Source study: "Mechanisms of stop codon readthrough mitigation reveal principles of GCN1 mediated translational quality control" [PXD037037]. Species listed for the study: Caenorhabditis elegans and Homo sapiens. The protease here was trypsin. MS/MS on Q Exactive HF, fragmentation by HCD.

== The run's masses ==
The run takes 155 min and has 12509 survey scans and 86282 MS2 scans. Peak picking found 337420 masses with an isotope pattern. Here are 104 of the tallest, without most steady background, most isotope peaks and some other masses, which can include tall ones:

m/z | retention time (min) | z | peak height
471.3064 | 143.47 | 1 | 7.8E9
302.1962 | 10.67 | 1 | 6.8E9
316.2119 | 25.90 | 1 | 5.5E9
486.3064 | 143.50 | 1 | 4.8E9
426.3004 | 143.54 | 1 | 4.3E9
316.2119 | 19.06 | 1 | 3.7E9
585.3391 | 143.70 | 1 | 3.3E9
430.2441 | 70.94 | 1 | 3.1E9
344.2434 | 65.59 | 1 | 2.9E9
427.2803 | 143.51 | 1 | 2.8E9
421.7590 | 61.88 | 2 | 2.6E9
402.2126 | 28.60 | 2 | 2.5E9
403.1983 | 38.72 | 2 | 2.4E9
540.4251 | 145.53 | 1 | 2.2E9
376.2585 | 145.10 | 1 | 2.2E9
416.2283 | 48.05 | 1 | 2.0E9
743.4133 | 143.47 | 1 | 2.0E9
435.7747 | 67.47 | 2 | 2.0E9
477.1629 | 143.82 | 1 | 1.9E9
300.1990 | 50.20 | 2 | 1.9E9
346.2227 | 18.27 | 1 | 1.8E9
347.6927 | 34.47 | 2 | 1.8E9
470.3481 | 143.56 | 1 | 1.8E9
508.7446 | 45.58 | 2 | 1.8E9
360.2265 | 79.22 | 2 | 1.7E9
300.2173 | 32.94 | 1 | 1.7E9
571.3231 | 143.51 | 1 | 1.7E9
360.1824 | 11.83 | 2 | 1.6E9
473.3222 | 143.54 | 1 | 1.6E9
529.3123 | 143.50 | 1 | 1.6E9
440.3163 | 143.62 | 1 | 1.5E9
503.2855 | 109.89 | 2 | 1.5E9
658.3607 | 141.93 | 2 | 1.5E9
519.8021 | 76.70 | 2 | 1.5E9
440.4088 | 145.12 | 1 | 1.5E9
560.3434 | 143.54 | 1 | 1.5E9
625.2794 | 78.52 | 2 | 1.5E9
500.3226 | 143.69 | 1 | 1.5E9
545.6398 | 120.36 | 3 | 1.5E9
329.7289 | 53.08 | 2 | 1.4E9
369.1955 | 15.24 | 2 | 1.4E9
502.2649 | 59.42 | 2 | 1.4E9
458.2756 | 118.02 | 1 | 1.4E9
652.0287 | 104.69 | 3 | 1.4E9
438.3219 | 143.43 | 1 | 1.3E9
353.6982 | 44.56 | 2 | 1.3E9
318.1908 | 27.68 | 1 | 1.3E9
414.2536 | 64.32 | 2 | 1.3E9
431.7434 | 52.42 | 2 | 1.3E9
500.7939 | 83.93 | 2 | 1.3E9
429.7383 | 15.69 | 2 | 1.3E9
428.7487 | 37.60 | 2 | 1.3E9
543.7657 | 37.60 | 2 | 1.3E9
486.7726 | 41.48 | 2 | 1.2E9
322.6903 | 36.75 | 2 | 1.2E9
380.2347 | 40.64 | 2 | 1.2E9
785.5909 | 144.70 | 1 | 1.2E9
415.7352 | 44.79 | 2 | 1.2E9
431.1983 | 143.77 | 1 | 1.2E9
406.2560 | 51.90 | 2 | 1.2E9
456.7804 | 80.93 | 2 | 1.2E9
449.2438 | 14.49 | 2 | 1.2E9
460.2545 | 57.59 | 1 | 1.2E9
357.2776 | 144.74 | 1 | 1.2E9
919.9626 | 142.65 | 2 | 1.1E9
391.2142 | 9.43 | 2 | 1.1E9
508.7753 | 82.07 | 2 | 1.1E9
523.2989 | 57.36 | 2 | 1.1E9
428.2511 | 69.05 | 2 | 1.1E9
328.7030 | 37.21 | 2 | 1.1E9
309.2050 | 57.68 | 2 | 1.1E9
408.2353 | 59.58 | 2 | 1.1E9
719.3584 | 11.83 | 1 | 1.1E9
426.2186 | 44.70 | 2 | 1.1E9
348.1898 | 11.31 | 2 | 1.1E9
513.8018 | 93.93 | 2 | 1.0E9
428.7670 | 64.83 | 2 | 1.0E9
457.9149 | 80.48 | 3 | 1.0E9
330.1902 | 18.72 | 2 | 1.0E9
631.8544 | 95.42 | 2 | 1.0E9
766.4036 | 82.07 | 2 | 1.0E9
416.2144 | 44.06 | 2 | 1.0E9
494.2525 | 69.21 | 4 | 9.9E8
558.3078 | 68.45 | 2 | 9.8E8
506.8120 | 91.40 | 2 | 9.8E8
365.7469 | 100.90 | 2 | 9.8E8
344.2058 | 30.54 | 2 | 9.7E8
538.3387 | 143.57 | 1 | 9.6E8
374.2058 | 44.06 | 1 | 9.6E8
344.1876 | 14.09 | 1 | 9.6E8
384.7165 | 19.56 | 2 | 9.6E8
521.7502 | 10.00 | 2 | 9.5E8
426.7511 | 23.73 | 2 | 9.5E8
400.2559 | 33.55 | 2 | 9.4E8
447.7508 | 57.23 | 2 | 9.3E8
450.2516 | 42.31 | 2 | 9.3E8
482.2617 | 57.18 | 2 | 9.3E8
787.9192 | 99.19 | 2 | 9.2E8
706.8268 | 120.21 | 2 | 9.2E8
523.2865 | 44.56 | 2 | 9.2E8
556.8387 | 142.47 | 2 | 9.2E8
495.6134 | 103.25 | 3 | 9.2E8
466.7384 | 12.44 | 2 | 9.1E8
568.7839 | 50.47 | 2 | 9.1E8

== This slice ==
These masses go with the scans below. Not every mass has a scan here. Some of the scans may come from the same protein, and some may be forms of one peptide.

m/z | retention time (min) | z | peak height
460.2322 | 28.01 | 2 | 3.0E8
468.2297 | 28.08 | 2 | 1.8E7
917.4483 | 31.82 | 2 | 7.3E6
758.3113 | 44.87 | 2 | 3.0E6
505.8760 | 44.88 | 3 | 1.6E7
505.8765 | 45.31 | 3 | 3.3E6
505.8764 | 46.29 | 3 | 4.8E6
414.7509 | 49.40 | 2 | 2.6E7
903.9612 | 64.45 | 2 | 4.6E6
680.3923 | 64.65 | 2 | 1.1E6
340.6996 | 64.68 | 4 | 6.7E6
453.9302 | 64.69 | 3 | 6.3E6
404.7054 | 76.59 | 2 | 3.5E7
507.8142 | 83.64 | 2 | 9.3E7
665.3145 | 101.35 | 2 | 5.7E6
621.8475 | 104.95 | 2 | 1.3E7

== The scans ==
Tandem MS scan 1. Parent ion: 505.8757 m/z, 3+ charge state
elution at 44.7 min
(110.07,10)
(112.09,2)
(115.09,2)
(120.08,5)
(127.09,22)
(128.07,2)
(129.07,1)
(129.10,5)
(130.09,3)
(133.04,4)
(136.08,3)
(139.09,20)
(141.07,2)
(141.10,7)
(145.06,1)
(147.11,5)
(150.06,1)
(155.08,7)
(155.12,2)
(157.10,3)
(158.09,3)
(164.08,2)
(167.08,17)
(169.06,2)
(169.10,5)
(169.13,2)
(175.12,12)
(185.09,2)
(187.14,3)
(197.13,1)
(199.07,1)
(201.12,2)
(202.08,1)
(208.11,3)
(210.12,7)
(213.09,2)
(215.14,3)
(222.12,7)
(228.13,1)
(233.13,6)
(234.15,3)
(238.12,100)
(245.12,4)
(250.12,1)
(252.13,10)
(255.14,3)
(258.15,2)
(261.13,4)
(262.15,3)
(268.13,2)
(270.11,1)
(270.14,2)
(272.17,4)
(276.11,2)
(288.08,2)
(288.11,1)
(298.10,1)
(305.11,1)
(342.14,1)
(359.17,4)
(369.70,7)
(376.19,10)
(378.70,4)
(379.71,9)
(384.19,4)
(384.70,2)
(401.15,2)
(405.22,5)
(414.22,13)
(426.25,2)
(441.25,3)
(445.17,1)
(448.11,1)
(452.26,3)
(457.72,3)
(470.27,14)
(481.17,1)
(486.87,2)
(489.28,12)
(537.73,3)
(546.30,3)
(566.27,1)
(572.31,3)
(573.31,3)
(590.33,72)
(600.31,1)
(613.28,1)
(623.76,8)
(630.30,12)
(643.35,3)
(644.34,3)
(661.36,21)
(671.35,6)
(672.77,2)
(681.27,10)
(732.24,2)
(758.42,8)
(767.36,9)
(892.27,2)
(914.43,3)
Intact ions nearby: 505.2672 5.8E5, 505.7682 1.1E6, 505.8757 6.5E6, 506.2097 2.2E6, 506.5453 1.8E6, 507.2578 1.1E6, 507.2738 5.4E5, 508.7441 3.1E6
Ranking:
1. GPN[+0.9840]GDC[+57.0215]FHC[+57.0215]PTPR 0.99
Source protein: COLlagen structural (dpy-14, G5EEB6)
Peak assignments: [(110.07, "immonium H"), (112.09, "immonium R-NH3"), (120.08, "immonium F"), (127.09, "a2"), (133.04, "immonium C(cam)"), (155.08, "b2"), (158.09, "y1-NH3"), (175.12, "y1"), (255.14, "y2-NH3"), (270.11, "b3"), (272.17, "y2"), (288.08, "internal-N[+0.9840]GD"), (384.19, "y6++"), (445.17, "internal-C[+57.0215]FH"), (448.11, "internal-N[+0.9840]GDC[+57.0215]"), (452.26, "y4-H2O"), (457.72, "y7++"), (470.27, "y4"), (486.87, "y12+++"), (537.73, "y8++"), (613.28, "y5-NH3"), (623.76, "y10++"), (630.30, "y5"), (681.27, "y11++"), (732.24, "b7-NH3"), (767.36, "y6"), (914.43, "y7")]

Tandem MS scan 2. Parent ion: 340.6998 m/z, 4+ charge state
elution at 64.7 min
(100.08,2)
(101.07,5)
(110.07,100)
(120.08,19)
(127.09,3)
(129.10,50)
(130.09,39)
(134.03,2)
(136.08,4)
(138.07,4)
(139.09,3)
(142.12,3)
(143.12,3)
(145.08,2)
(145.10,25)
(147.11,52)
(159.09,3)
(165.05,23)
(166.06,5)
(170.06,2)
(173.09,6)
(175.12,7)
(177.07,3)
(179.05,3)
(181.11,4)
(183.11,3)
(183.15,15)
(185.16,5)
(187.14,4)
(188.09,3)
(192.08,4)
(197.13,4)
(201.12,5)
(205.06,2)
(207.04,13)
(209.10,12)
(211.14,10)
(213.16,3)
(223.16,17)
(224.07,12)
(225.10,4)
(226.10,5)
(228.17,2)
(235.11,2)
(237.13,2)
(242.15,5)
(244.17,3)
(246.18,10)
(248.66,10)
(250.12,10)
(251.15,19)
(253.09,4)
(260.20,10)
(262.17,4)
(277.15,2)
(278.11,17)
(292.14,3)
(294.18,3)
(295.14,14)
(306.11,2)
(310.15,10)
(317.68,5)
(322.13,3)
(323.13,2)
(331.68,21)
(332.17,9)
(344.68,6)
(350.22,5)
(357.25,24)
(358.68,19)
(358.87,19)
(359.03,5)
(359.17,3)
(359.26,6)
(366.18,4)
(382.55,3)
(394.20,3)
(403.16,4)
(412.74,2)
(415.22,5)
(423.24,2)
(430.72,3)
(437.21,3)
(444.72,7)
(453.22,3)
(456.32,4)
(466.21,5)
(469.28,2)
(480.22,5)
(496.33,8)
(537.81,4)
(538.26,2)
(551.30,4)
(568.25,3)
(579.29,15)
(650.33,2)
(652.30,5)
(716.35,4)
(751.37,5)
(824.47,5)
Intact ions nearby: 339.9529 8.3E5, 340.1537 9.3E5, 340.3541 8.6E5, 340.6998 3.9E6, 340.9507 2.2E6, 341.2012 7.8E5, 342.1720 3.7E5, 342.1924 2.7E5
Ranking:
1. LTAHLDNVHIVK 0.99
Source protein: glucuronosyltransferase (ugt-45, Q965X5)
Peak assignments: [(110.07, "immonium H"), (129.10, "y1-H2O"), (130.09, "y1-NH3"), (147.11, "y1"), (187.14, "a2"), (197.13, "b2-H2O"), (228.17, "y2-H2O"), (246.18, "y2"), (248.66, "y4++"), (292.14, "internal-TAH-H2O"), (310.15, "internal-TAH"), (350.22, "internal-VHI"), (358.87, "y9+++"), (359.26, "y3"), (366.18, "internal-HLD"), (382.55, "y10+++"), (412.74, "y7++"), (423.24, "b4"), (437.21, "internal-AHLD"), (466.21, "internal-DNVH"), (469.28, "y8++"), (480.22, "internal-HLDN"), (496.33, "y4"), (537.81, "y9++"), (824.47, "y7")]

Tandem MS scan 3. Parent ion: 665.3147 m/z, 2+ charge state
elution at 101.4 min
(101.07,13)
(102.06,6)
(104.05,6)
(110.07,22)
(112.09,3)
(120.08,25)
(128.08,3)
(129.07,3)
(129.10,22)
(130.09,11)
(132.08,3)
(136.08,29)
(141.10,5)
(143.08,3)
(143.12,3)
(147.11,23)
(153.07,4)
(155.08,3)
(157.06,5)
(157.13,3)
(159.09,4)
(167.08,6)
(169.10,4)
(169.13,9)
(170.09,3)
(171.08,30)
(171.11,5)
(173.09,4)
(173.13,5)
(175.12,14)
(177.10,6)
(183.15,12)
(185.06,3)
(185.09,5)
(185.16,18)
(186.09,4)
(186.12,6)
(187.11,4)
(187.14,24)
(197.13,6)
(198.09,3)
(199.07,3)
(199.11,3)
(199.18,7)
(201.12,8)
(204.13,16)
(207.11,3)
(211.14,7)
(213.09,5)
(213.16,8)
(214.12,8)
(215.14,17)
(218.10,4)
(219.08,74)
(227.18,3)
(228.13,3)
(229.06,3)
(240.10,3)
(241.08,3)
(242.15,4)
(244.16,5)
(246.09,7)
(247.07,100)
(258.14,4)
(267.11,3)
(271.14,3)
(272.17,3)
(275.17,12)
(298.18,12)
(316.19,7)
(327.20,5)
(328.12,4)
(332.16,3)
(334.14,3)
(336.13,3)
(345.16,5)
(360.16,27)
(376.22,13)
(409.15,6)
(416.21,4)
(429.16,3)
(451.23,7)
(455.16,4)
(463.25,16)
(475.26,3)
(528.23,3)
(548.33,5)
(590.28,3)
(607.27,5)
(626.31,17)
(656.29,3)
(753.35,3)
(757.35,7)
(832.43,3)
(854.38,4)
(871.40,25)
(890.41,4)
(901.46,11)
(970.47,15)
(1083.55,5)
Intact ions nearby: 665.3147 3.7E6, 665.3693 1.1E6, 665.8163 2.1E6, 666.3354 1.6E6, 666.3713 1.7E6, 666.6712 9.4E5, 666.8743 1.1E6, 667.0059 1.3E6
Ranking:
1. DMLVNMYSTAGK 0.99
Source protein: COLlagen structural (dpy-14, G5EEB6)
Peak assignments: [(101.07, "internal-AG-CO"), (104.05, "immonium M"), (129.07, "internal-AG"), (129.10, "y1-H2O"), (130.09, "y1-NH3"), (136.08, "immonium Y"), (147.11, "y1"), (155.08, "internal-TA-H2O"), (173.09, "internal-TA"), (185.16, "internal-LV-CO"), (186.12, "y2-H2O"), (187.11, "y2-NH3"), (204.13, "y2"), (213.16, "internal-LV"), (214.12, "internal-VN"), (218.10, "internal-NM-CO"), (219.08, "a2"), (229.06, "b2-H2O"), (246.09, "internal-NM"), (247.07, "b2"), (258.14, "y3-NH3"), (275.17, "y3"), (327.20, "internal-LVN"), (332.16, "a3"), (345.16, "internal-VNM"), (360.16, "b3"), (376.22, "y4"), (409.15, "internal-NMY"), (463.25, "y5"), (626.31, "y6"), (757.35, "y7"), (871.40, "y8"), (970.47, "y9"), (1083.55, "y10")]

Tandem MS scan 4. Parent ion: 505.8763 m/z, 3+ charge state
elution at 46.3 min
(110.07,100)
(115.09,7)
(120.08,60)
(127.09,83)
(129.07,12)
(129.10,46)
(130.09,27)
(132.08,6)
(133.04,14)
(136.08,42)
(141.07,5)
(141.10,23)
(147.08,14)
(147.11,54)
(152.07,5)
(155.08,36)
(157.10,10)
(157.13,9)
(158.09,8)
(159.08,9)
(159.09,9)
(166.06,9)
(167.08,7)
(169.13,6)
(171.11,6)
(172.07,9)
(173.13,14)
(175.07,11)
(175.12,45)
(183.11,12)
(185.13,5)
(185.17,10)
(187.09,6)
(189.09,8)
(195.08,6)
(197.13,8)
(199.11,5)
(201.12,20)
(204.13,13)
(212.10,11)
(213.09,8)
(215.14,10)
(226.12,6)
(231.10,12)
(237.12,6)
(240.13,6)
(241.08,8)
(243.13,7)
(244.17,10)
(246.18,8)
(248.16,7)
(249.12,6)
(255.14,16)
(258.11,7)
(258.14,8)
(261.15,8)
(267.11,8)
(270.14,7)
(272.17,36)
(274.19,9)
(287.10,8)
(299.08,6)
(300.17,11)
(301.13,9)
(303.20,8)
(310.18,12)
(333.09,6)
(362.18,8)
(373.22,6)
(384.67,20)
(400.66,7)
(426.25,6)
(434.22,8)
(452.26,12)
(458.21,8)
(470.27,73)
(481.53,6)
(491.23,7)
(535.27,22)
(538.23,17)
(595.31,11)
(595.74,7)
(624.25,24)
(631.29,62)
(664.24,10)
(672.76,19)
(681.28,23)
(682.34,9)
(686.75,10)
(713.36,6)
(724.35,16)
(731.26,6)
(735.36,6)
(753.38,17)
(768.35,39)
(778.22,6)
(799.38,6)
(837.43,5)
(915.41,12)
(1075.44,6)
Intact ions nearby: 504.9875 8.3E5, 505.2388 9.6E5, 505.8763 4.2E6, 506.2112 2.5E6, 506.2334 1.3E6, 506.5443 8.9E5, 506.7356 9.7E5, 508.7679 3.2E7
Ranking: none found

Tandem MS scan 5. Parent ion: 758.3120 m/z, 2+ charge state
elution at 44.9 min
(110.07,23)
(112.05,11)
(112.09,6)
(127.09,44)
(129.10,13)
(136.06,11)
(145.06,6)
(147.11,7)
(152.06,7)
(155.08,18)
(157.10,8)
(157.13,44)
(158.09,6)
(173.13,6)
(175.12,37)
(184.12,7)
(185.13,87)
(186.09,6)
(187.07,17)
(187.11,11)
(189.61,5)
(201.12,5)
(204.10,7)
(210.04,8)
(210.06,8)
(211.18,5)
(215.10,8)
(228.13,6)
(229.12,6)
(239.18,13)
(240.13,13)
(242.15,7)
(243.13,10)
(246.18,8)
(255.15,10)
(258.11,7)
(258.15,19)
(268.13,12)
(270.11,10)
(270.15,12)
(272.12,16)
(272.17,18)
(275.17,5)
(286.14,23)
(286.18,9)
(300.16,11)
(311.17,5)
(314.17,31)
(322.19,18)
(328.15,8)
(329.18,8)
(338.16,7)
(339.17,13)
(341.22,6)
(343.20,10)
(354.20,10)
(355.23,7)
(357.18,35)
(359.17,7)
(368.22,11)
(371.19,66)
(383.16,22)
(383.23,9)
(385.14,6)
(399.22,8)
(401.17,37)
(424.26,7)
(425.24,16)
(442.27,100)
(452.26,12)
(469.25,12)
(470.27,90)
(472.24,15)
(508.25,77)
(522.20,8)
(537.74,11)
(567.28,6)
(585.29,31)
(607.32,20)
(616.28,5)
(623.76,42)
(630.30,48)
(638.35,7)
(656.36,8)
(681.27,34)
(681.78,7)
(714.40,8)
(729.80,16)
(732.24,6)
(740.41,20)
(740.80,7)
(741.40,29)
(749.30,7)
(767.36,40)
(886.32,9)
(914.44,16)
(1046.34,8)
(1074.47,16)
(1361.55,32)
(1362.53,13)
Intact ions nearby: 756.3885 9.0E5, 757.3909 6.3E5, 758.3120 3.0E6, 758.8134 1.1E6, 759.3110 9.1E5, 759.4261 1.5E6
Same neutral mass as scan 1, in a different charge state and at about the same time. The peaks in common include that scan's y2, y4, y5, y6, y7, y8++, y10++ and y11++.
Ranking:
1. GPN[+0.9840]GDC[+57.0215]FHC[+57.0215]PTPR 0.99
Source protein: COLlagen structural (dpy-14, G5EEB6)
Peak assignments: [(110.07, "immonium H"), (112.09, "immonium R-NH3"), (127.09, "a2"), (155.08, "b2"), (158.09, "y1-NH3"), (175.12, "y1"), (255.15, "y2-NH3"), (270.11, "b3"), (272.17, "y2"), (385.14, "internal-PN[+0.9840]GD"), (452.26, "y4-H2O"), (470.27, "y4"), (537.74, "y8++"), (623.76, "y10++"), (630.30, "y5"), (681.27, "y11++"), (729.80, "y12++"), (732.24, "b7-NH3"), (749.30, "p-H2O++"), (767.36, "y6"), (886.32, "b8"), (914.44, "y7"), (1046.34, "b9"), (1074.47, "y8"), (1361.55, "y11")]

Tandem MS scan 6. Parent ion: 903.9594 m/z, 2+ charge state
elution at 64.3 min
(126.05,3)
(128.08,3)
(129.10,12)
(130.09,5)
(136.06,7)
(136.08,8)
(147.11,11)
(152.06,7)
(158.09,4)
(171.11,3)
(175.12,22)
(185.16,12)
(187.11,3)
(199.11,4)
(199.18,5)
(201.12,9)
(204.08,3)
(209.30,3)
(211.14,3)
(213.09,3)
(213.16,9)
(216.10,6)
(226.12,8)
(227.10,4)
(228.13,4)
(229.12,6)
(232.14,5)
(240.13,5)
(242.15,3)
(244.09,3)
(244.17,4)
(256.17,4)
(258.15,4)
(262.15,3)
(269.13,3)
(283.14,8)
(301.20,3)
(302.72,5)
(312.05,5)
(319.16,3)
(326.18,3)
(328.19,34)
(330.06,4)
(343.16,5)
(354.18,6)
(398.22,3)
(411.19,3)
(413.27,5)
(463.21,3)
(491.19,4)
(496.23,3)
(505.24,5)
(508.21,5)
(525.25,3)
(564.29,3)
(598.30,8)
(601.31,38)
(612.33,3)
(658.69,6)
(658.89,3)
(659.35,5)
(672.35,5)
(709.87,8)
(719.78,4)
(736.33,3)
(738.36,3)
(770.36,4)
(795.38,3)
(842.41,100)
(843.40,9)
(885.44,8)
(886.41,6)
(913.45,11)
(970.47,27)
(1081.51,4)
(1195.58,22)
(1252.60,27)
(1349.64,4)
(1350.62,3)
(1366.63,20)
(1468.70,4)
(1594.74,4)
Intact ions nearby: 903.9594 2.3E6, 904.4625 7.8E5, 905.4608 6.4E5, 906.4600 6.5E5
Ranking:
1. VIDINGPQGAP[+15.9949]GAP[+15.9949]GAQGR 0.75
Source protein: a variant or close relative of COLlagen structural (dpy-14, G5EEB6), if the peptide is right
Peak assignments: [(158.09, "y1-NH3"), (175.12, "y1"), (185.16, "a2"), (201.12, "internal-ID-CO"), (213.16, "b2"), (226.12, "internal-PQ"), (228.13, "internal-IN"), (229.12, "internal-ID"), (232.14, "y2"), (269.13, "internal-NGP"), (283.14, "internal-GPQ"), (328.19, "b3"), (343.16, "internal-DIN"), (354.18, "internal-PQGA"), (598.30, "y13++"), (601.31, "y6"), (612.33, "b6"), (672.35, "y7"), (842.41, "y9"), (913.45, "y10"), (970.47, "y11"), (1081.51, "y12-NH3"), (1195.58, "y13"), (1252.60, "y14"), (1349.64, "y15-NH3"), (1366.63, "y15"), (1594.74, "y17")]

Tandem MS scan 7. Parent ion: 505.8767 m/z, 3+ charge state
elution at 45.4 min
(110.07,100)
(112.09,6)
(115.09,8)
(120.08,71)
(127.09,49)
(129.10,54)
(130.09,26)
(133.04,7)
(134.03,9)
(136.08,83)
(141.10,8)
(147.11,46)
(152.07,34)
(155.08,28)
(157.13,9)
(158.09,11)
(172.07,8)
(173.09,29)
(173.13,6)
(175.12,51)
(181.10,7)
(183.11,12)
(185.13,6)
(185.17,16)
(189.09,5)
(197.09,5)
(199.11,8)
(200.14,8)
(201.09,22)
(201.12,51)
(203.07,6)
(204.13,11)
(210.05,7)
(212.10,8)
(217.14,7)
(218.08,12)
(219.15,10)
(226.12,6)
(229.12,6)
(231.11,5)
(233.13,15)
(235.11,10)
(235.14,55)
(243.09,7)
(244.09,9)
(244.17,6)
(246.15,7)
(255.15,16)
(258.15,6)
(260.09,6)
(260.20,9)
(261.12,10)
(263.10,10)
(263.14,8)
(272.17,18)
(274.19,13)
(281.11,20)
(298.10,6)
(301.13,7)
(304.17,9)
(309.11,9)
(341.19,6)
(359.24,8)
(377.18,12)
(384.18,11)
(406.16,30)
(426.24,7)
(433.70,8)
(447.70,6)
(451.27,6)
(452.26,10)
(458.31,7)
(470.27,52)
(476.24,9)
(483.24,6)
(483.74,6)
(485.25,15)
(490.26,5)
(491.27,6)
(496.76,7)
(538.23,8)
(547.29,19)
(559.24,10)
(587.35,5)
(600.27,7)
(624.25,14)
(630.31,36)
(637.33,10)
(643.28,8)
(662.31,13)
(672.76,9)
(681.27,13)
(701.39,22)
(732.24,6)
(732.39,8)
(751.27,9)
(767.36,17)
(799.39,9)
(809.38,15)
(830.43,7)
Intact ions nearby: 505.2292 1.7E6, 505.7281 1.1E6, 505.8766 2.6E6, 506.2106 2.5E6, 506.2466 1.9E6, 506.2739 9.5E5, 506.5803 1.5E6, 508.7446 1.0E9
Same neutral mass as scan 5, in a different charge state and at about the same time. The peaks in common include that scan's b2, y1, y2, y4, y5, y6 and y11++.
Ranking:
1. GPN[+0.9840]GDC[+57.0215]FHC[+57.0215]PTPR 0.90
Source protein: COLlagen structural (dpy-14, G5EEB6)
Peak assignments: [(110.07, "immonium H"), (112.09, "immonium R-NH3"), (120.08, "immonium F"), (127.09, "a2"), (133.04, "immonium C(cam)"), (155.08, "b2"), (158.09, "y1-NH3"), (175.12, "y1"), (255.15, "y2-NH3"), (272.17, "y2"), (384.18, "y6++"), (452.26, "y4-H2O"), (470.27, "y4"), (630.31, "y5"), (672.76, "y11-NH3++"), (681.27, "y11++"), (767.36, "y6")]

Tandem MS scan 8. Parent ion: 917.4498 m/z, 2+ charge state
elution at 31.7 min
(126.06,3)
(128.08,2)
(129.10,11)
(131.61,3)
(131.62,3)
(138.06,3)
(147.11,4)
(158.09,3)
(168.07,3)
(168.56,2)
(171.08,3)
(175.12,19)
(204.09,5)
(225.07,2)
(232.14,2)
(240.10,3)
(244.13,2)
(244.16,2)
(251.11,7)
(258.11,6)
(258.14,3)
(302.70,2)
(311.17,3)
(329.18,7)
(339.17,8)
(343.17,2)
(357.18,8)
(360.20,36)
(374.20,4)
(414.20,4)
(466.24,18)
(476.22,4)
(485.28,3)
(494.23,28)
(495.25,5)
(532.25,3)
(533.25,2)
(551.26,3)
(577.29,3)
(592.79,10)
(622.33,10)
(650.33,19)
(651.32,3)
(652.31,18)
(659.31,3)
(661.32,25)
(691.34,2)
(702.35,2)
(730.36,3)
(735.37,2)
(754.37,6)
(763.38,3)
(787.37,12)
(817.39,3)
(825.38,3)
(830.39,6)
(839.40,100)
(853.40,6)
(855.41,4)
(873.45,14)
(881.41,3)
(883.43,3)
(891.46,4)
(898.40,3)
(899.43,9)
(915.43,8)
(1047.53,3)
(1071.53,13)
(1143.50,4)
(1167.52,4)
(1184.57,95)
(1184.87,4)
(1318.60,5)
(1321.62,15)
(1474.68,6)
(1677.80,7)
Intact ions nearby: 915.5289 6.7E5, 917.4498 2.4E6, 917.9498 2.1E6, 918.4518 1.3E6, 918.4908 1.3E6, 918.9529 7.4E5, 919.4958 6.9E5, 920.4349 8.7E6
Ranking:
1. GVP[+15.9949]GSVHP[+15.9949]GVQGPTGDQGR 0.70
Source protein: COLlagen structural (dpy-14, G5EEB6), if the peptide is right
Peak assignments: [(129.10, "a2"), (158.09, "y1-NH3"), (171.08, "internal-P[+15.9949]G"), (175.12, "y1"), (232.14, "y2"), (240.10, "internal-P[+15.9949]GS-H2O"), (244.13, "internal-GSV"), (251.11, "internal-HP[+15.9949]"), (258.11, "internal-P[+15.9949]GS"), (343.17, "y3-NH3"), (357.18, "internal-VP[+15.9949]GS"), (360.20, "y3"), (414.20, "b5"), (494.23, "internal-P[+15.9949]GSVH"), (495.25, "b6-H2O"), (532.25, "y5"), (592.79, "y12++"), (622.33, "a7"), (650.33, "b7"), (652.31, "y13-H2O++"), (661.32, "y13++"), (730.36, "y7"), (754.37, "y15++"), (763.38, "b8"), (787.37, "y8"), (830.39, "b18++"), (839.40, "y17++"), (898.40, "y9-NH3"), (915.43, "y9"), (1047.53, "b11"), (1071.53, "y11"), (1167.52, "y12-NH3"), (1184.57, "y12"), (1321.62, "y13"), (1474.68, "b16"), (1677.80, "y17")]

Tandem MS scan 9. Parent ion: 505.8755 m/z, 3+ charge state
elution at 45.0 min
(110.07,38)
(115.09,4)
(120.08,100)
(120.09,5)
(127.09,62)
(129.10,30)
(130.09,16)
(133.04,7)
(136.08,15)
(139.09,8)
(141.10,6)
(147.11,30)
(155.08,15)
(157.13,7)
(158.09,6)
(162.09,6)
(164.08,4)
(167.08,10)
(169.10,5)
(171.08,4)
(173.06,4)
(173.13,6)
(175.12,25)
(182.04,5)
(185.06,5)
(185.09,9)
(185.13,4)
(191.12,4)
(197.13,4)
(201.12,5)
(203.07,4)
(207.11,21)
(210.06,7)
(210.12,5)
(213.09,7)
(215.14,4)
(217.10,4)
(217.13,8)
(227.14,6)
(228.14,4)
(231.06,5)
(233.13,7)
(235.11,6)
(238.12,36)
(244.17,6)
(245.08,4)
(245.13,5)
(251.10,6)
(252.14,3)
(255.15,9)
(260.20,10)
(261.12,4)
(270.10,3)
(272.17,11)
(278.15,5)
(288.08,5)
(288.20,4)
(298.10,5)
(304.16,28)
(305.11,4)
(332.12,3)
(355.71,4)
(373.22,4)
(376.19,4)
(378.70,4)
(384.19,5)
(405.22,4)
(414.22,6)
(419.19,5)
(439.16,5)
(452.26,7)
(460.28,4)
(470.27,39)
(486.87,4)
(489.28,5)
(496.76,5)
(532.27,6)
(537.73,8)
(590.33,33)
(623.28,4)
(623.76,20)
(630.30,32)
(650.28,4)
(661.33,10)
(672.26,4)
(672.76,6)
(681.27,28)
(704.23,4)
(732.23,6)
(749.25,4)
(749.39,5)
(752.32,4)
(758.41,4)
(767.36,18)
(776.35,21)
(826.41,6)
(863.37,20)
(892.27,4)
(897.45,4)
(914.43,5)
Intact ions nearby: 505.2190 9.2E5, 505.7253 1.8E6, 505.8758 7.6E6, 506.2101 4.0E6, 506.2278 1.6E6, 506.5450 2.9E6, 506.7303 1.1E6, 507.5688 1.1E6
The same precursor as scan 1 and at about the same time. The peaks in common include scan 1's y5, y6, y6++, y7, y8++, y10++, y11++ and y12+++.
Ranking:
1. GPN[+0.9840]GDC[+57.0215]FHC[+57.0215]PTPR 0.99
Source protein: COLlagen structural (dpy-14, G5EEB6)
Peak assignments: [(110.07, "immonium H"), (120.08, "immonium F"), (127.09, "a2"), (133.04, "immonium C(cam)"), (155.08, "b2"), (158.09, "y1-NH3"), (173.06, "internal-N[+0.9840]G"), (175.12, "y1"), (185.09, "internal-PN[+0.9840]-CO"), (213.09, "internal-PN[+0.9840]"), (255.15, "y2-NH3"), (270.10, "b3"), (272.17, "y2"), (288.08, "internal-N[+0.9840]GD"), (298.10, "internal-HC[+57.0215]"), (373.22, "y3"), (384.19, "y6++"), (452.26, "y4-H2O"), (470.27, "y4"), (486.87, "y12+++"), (537.73, "y8++"), (623.76, "y10++"), (630.30, "y5"), (672.26, "y11-H2O++"), (672.76, "y11-NH3++"), (681.27, "y11++"), (732.23, "b7-NH3"), (749.25, "b7"), (767.36, "y6"), (914.43, "y7")]

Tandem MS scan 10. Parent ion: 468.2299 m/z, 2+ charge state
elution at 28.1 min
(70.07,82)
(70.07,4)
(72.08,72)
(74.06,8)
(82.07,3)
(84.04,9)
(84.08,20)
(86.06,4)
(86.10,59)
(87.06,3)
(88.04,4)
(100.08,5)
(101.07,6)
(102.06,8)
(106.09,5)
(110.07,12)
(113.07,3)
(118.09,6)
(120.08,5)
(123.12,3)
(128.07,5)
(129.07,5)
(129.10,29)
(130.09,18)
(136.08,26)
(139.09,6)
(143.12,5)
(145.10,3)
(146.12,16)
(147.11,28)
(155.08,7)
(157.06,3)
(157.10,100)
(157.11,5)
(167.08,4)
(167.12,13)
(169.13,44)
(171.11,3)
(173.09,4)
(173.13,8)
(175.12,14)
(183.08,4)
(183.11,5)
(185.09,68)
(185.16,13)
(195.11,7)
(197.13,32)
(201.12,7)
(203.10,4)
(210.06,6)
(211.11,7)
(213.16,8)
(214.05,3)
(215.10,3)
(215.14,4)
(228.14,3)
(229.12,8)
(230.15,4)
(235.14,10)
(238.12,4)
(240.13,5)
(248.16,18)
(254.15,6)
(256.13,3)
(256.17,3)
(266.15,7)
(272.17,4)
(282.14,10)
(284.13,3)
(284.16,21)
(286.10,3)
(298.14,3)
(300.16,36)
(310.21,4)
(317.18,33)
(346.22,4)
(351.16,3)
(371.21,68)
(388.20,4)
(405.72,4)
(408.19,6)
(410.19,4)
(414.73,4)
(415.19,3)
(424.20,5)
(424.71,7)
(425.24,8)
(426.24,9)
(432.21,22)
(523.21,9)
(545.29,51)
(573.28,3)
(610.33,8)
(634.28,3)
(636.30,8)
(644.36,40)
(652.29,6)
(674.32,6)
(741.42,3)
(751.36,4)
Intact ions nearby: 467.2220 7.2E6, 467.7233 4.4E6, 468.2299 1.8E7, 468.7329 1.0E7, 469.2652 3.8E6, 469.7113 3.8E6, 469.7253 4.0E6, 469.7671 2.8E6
Ranking: no confident match

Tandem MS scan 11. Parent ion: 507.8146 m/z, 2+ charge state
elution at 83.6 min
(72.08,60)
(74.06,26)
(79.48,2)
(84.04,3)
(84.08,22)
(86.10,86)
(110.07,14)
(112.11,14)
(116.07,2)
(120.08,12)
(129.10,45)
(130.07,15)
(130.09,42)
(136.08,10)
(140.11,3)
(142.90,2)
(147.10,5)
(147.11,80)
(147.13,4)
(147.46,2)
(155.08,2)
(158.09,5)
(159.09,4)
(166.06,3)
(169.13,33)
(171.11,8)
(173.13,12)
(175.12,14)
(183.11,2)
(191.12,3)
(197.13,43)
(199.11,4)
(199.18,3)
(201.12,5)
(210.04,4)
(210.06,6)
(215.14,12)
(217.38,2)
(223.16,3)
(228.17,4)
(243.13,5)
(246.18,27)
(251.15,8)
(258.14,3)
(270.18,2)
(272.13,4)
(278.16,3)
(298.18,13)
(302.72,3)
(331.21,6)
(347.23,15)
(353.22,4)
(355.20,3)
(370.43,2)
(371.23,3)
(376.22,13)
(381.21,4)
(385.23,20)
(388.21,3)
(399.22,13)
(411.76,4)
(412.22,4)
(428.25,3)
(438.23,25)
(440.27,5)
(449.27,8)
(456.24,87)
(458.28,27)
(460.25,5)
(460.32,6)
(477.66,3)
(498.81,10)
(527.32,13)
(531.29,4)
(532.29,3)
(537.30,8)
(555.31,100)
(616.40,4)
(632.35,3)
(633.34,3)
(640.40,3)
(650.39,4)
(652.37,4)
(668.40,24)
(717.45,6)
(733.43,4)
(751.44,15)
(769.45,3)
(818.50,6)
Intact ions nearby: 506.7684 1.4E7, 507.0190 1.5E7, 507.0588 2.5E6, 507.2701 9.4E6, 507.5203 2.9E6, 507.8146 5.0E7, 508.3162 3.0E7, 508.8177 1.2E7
Ranking:
1. LSGLPSLTVK 0.20
2. LSGLPSLVTK 0.15
The peaks leave doubt about the order of one residue pair.
Peak assignments under the best match: [(72.08, "immonium V"), (74.06, "immonium T"), (84.08, "immonium K-NH3"), (86.10, "immonium L/I"), (129.10, "y1-H2O"), (130.09, "y1-NH3"), (147.11, "y1"), (171.11, "internal-GL"), (173.13, "a2"), (183.11, "b2-H2O"), (197.13, "internal-LT-H2O"), (201.12, "b2"), (215.14, "internal-LT"), (228.17, "y2-H2O"), (246.18, "y2"), (258.14, "b3"), (298.18, "internal-LPS"), (347.23, "y3"), (353.22, "b4-H2O"), (355.20, "internal-SGLP"), (371.23, "b4"), (399.22, "internal-PSLT"), (460.32, "y4"), (498.81, "p-H2O++"), (527.32, "a6"), (537.30, "b6-H2O"), (555.31, "b6"), (640.40, "a7"), (650.39, "b7-H2O"), (668.40, "b7"), (751.44, "b8-H2O"), (769.45, "b8")]

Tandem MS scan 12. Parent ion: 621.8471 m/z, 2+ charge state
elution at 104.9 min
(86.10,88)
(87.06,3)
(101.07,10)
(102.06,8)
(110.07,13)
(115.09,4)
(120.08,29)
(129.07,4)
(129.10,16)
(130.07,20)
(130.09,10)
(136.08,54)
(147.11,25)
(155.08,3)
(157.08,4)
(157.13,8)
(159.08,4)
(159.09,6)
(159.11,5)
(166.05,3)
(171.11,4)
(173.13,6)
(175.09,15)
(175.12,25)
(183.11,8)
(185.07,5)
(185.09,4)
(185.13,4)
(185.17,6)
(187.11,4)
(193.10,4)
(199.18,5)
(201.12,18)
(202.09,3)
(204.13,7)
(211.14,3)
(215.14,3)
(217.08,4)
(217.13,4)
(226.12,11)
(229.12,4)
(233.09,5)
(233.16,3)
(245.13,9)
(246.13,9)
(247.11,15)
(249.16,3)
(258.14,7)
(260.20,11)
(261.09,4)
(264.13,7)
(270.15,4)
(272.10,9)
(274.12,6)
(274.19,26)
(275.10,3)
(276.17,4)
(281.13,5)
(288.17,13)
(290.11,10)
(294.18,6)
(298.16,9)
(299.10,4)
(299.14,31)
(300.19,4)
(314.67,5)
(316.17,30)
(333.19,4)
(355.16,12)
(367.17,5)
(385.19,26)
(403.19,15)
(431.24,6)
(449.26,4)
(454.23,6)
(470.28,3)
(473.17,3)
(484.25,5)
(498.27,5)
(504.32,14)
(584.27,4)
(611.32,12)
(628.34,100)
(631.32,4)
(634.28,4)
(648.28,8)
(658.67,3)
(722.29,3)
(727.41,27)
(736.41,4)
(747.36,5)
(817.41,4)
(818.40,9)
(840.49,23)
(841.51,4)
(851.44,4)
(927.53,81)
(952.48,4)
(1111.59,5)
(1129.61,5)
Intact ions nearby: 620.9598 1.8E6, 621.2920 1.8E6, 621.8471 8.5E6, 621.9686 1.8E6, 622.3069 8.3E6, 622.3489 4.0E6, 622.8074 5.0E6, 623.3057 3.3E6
Ranking:
1. LW[+15.9949]SLVPQEVR 0.90
Source protein: Large ribosomal subunit protein uL15 (rpl-27a, Q9BKU5)
Peak assignments: [(86.10, "immonium L/I"), (101.07, "immonium Q"), (102.06, "immonium E"), (159.09, "immonium W"), (173.13, "internal-SL-CO"), (175.12, "y1"), (183.11, "internal-SL-H2O"), (201.12, "internal-SL"), (226.12, "internal-PQ"), (229.12, "internal-EV"), (272.10, "internal-W[+15.9949]S-H2O"), (274.19, "y2"), (288.17, "a2"), (290.11, "internal-W[+15.9949]S"), (298.16, "b2-H2O"), (300.19, "internal-SLV"), (314.67, "y5++"), (316.17, "b2"), (355.16, "internal-PQE"), (385.19, "b3-H2O"), (403.19, "b3"), (454.23, "internal-VPQE"), (498.27, "b4-H2O"), (611.32, "y5-NH3"), (628.34, "y5"), (727.41, "y6"), (840.49, "y7"), (927.53, "y8"), (952.48, "b8-NH3"), (1111.59, "y9-H2O"), (1129.61, "y9")]

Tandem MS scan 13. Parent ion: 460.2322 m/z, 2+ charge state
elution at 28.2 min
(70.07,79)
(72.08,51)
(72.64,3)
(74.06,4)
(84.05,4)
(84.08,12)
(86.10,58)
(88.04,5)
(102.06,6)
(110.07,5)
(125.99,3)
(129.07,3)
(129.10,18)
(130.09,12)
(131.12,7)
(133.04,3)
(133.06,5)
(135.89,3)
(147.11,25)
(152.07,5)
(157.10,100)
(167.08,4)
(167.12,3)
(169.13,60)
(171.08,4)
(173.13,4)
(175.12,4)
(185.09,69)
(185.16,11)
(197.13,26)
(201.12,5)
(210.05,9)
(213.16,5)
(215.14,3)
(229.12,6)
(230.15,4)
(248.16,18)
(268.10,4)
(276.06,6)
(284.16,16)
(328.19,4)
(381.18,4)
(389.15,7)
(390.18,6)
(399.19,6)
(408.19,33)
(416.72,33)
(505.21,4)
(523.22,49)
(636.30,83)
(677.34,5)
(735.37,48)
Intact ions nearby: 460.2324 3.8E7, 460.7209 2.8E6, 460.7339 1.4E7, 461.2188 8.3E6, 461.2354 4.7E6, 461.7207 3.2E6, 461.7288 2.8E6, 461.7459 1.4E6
Ranking:
1. SPVIDC[+57.0215]TK 0.99
Source protein: Large ribosomal subunit protein uL15 (rpl-27a, Q9BKU5)
Peak assignments: [(70.07, "immonium P"), (72.08, "immonium V"), (74.06, "immonium T"), (84.08, "immonium K-NH3"), (86.10, "immonium L/I"), (88.04, "immonium D"), (129.10, "y1-H2O"), (130.09, "y1-NH3"), (133.04, "immonium C(cam)"), (147.11, "y1"), (157.10, "a2"), (167.08, "b2-H2O"), (169.13, "internal-PV-CO"), (185.09, "b2"), (185.16, "internal-VI-CO"), (197.13, "internal-PV"), (201.12, "internal-ID-CO"), (213.16, "internal-VI"), (229.12, "internal-ID"), (230.15, "y2-H2O"), (248.16, "y2"), (276.06, "internal-DC[+57.0215]"), (284.16, "b3"), (328.19, "internal-VID"), (389.15, "internal-IDC[+57.0215]"), (390.18, "y3-H2O"), (408.19, "y3"), (416.72, "y7++"), (505.21, "y4-H2O"), (523.22, "y4"), (636.30, "y5"), (735.37, "y6")]

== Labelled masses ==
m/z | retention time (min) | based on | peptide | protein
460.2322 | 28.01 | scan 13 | SPVIDC[+57.0215]TK | rpl-27a
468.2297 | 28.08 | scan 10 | unknown | -
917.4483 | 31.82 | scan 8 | GVP[+15.9949]GSVHP[+15.9949]GVQGPTGDQGR (uncertain) | dpy-14, if the peptide is right
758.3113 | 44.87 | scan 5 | GPN[+0.9840]GDC[+57.0215]FHC[+57.0215]PTPR | dpy-14
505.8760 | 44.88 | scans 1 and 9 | GPN[+0.9840]GDC[+57.0215]FHC[+57.0215]PTPR | dpy-14
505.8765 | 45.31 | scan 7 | GPN[+0.9840]GDC[+57.0215]FHC[+57.0215]PTPR | dpy-14
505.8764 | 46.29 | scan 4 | unknown | -
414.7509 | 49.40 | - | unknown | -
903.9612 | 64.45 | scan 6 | VIDINGPQGAP[+15.9949]GAP[+15.9949]GAQGR (uncertain) | a variant or close relative of dpy-14, if the peptide is right
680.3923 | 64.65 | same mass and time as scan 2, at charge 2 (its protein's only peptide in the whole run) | LTAHLDNVHIVK | ugt-45 (rests on one peptide)
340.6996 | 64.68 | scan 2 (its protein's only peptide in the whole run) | LTAHLDNVHIVK | ugt-45 (rests on one peptide)
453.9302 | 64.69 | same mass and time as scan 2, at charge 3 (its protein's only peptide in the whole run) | LTAHLDNVHIVK | ugt-45 (rests on one peptide)
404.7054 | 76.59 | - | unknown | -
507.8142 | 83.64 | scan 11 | LSGLPSLTVK (only a guess) | -
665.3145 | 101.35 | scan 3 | DMLVNMYSTAGK | dpy-14
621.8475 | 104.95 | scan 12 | LW[+15.9949]SLVPQEVR | rpl-27a

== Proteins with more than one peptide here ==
- Scans 1, 3, 5, 7 and 9: 2 peptides of COLlagen structural (dpy-14, G5EEB6). These scans cover residues 59-70 and 305-317 of its 322 residues. Scans 6 and 8 may belong here too.
- Scans 12 and 13: 2 peptides of Large ribosomal subunit protein uL15 (rpl-27a, Q9BKU5). These scans cover residues 78-87 and 95-102 of its 145 residues.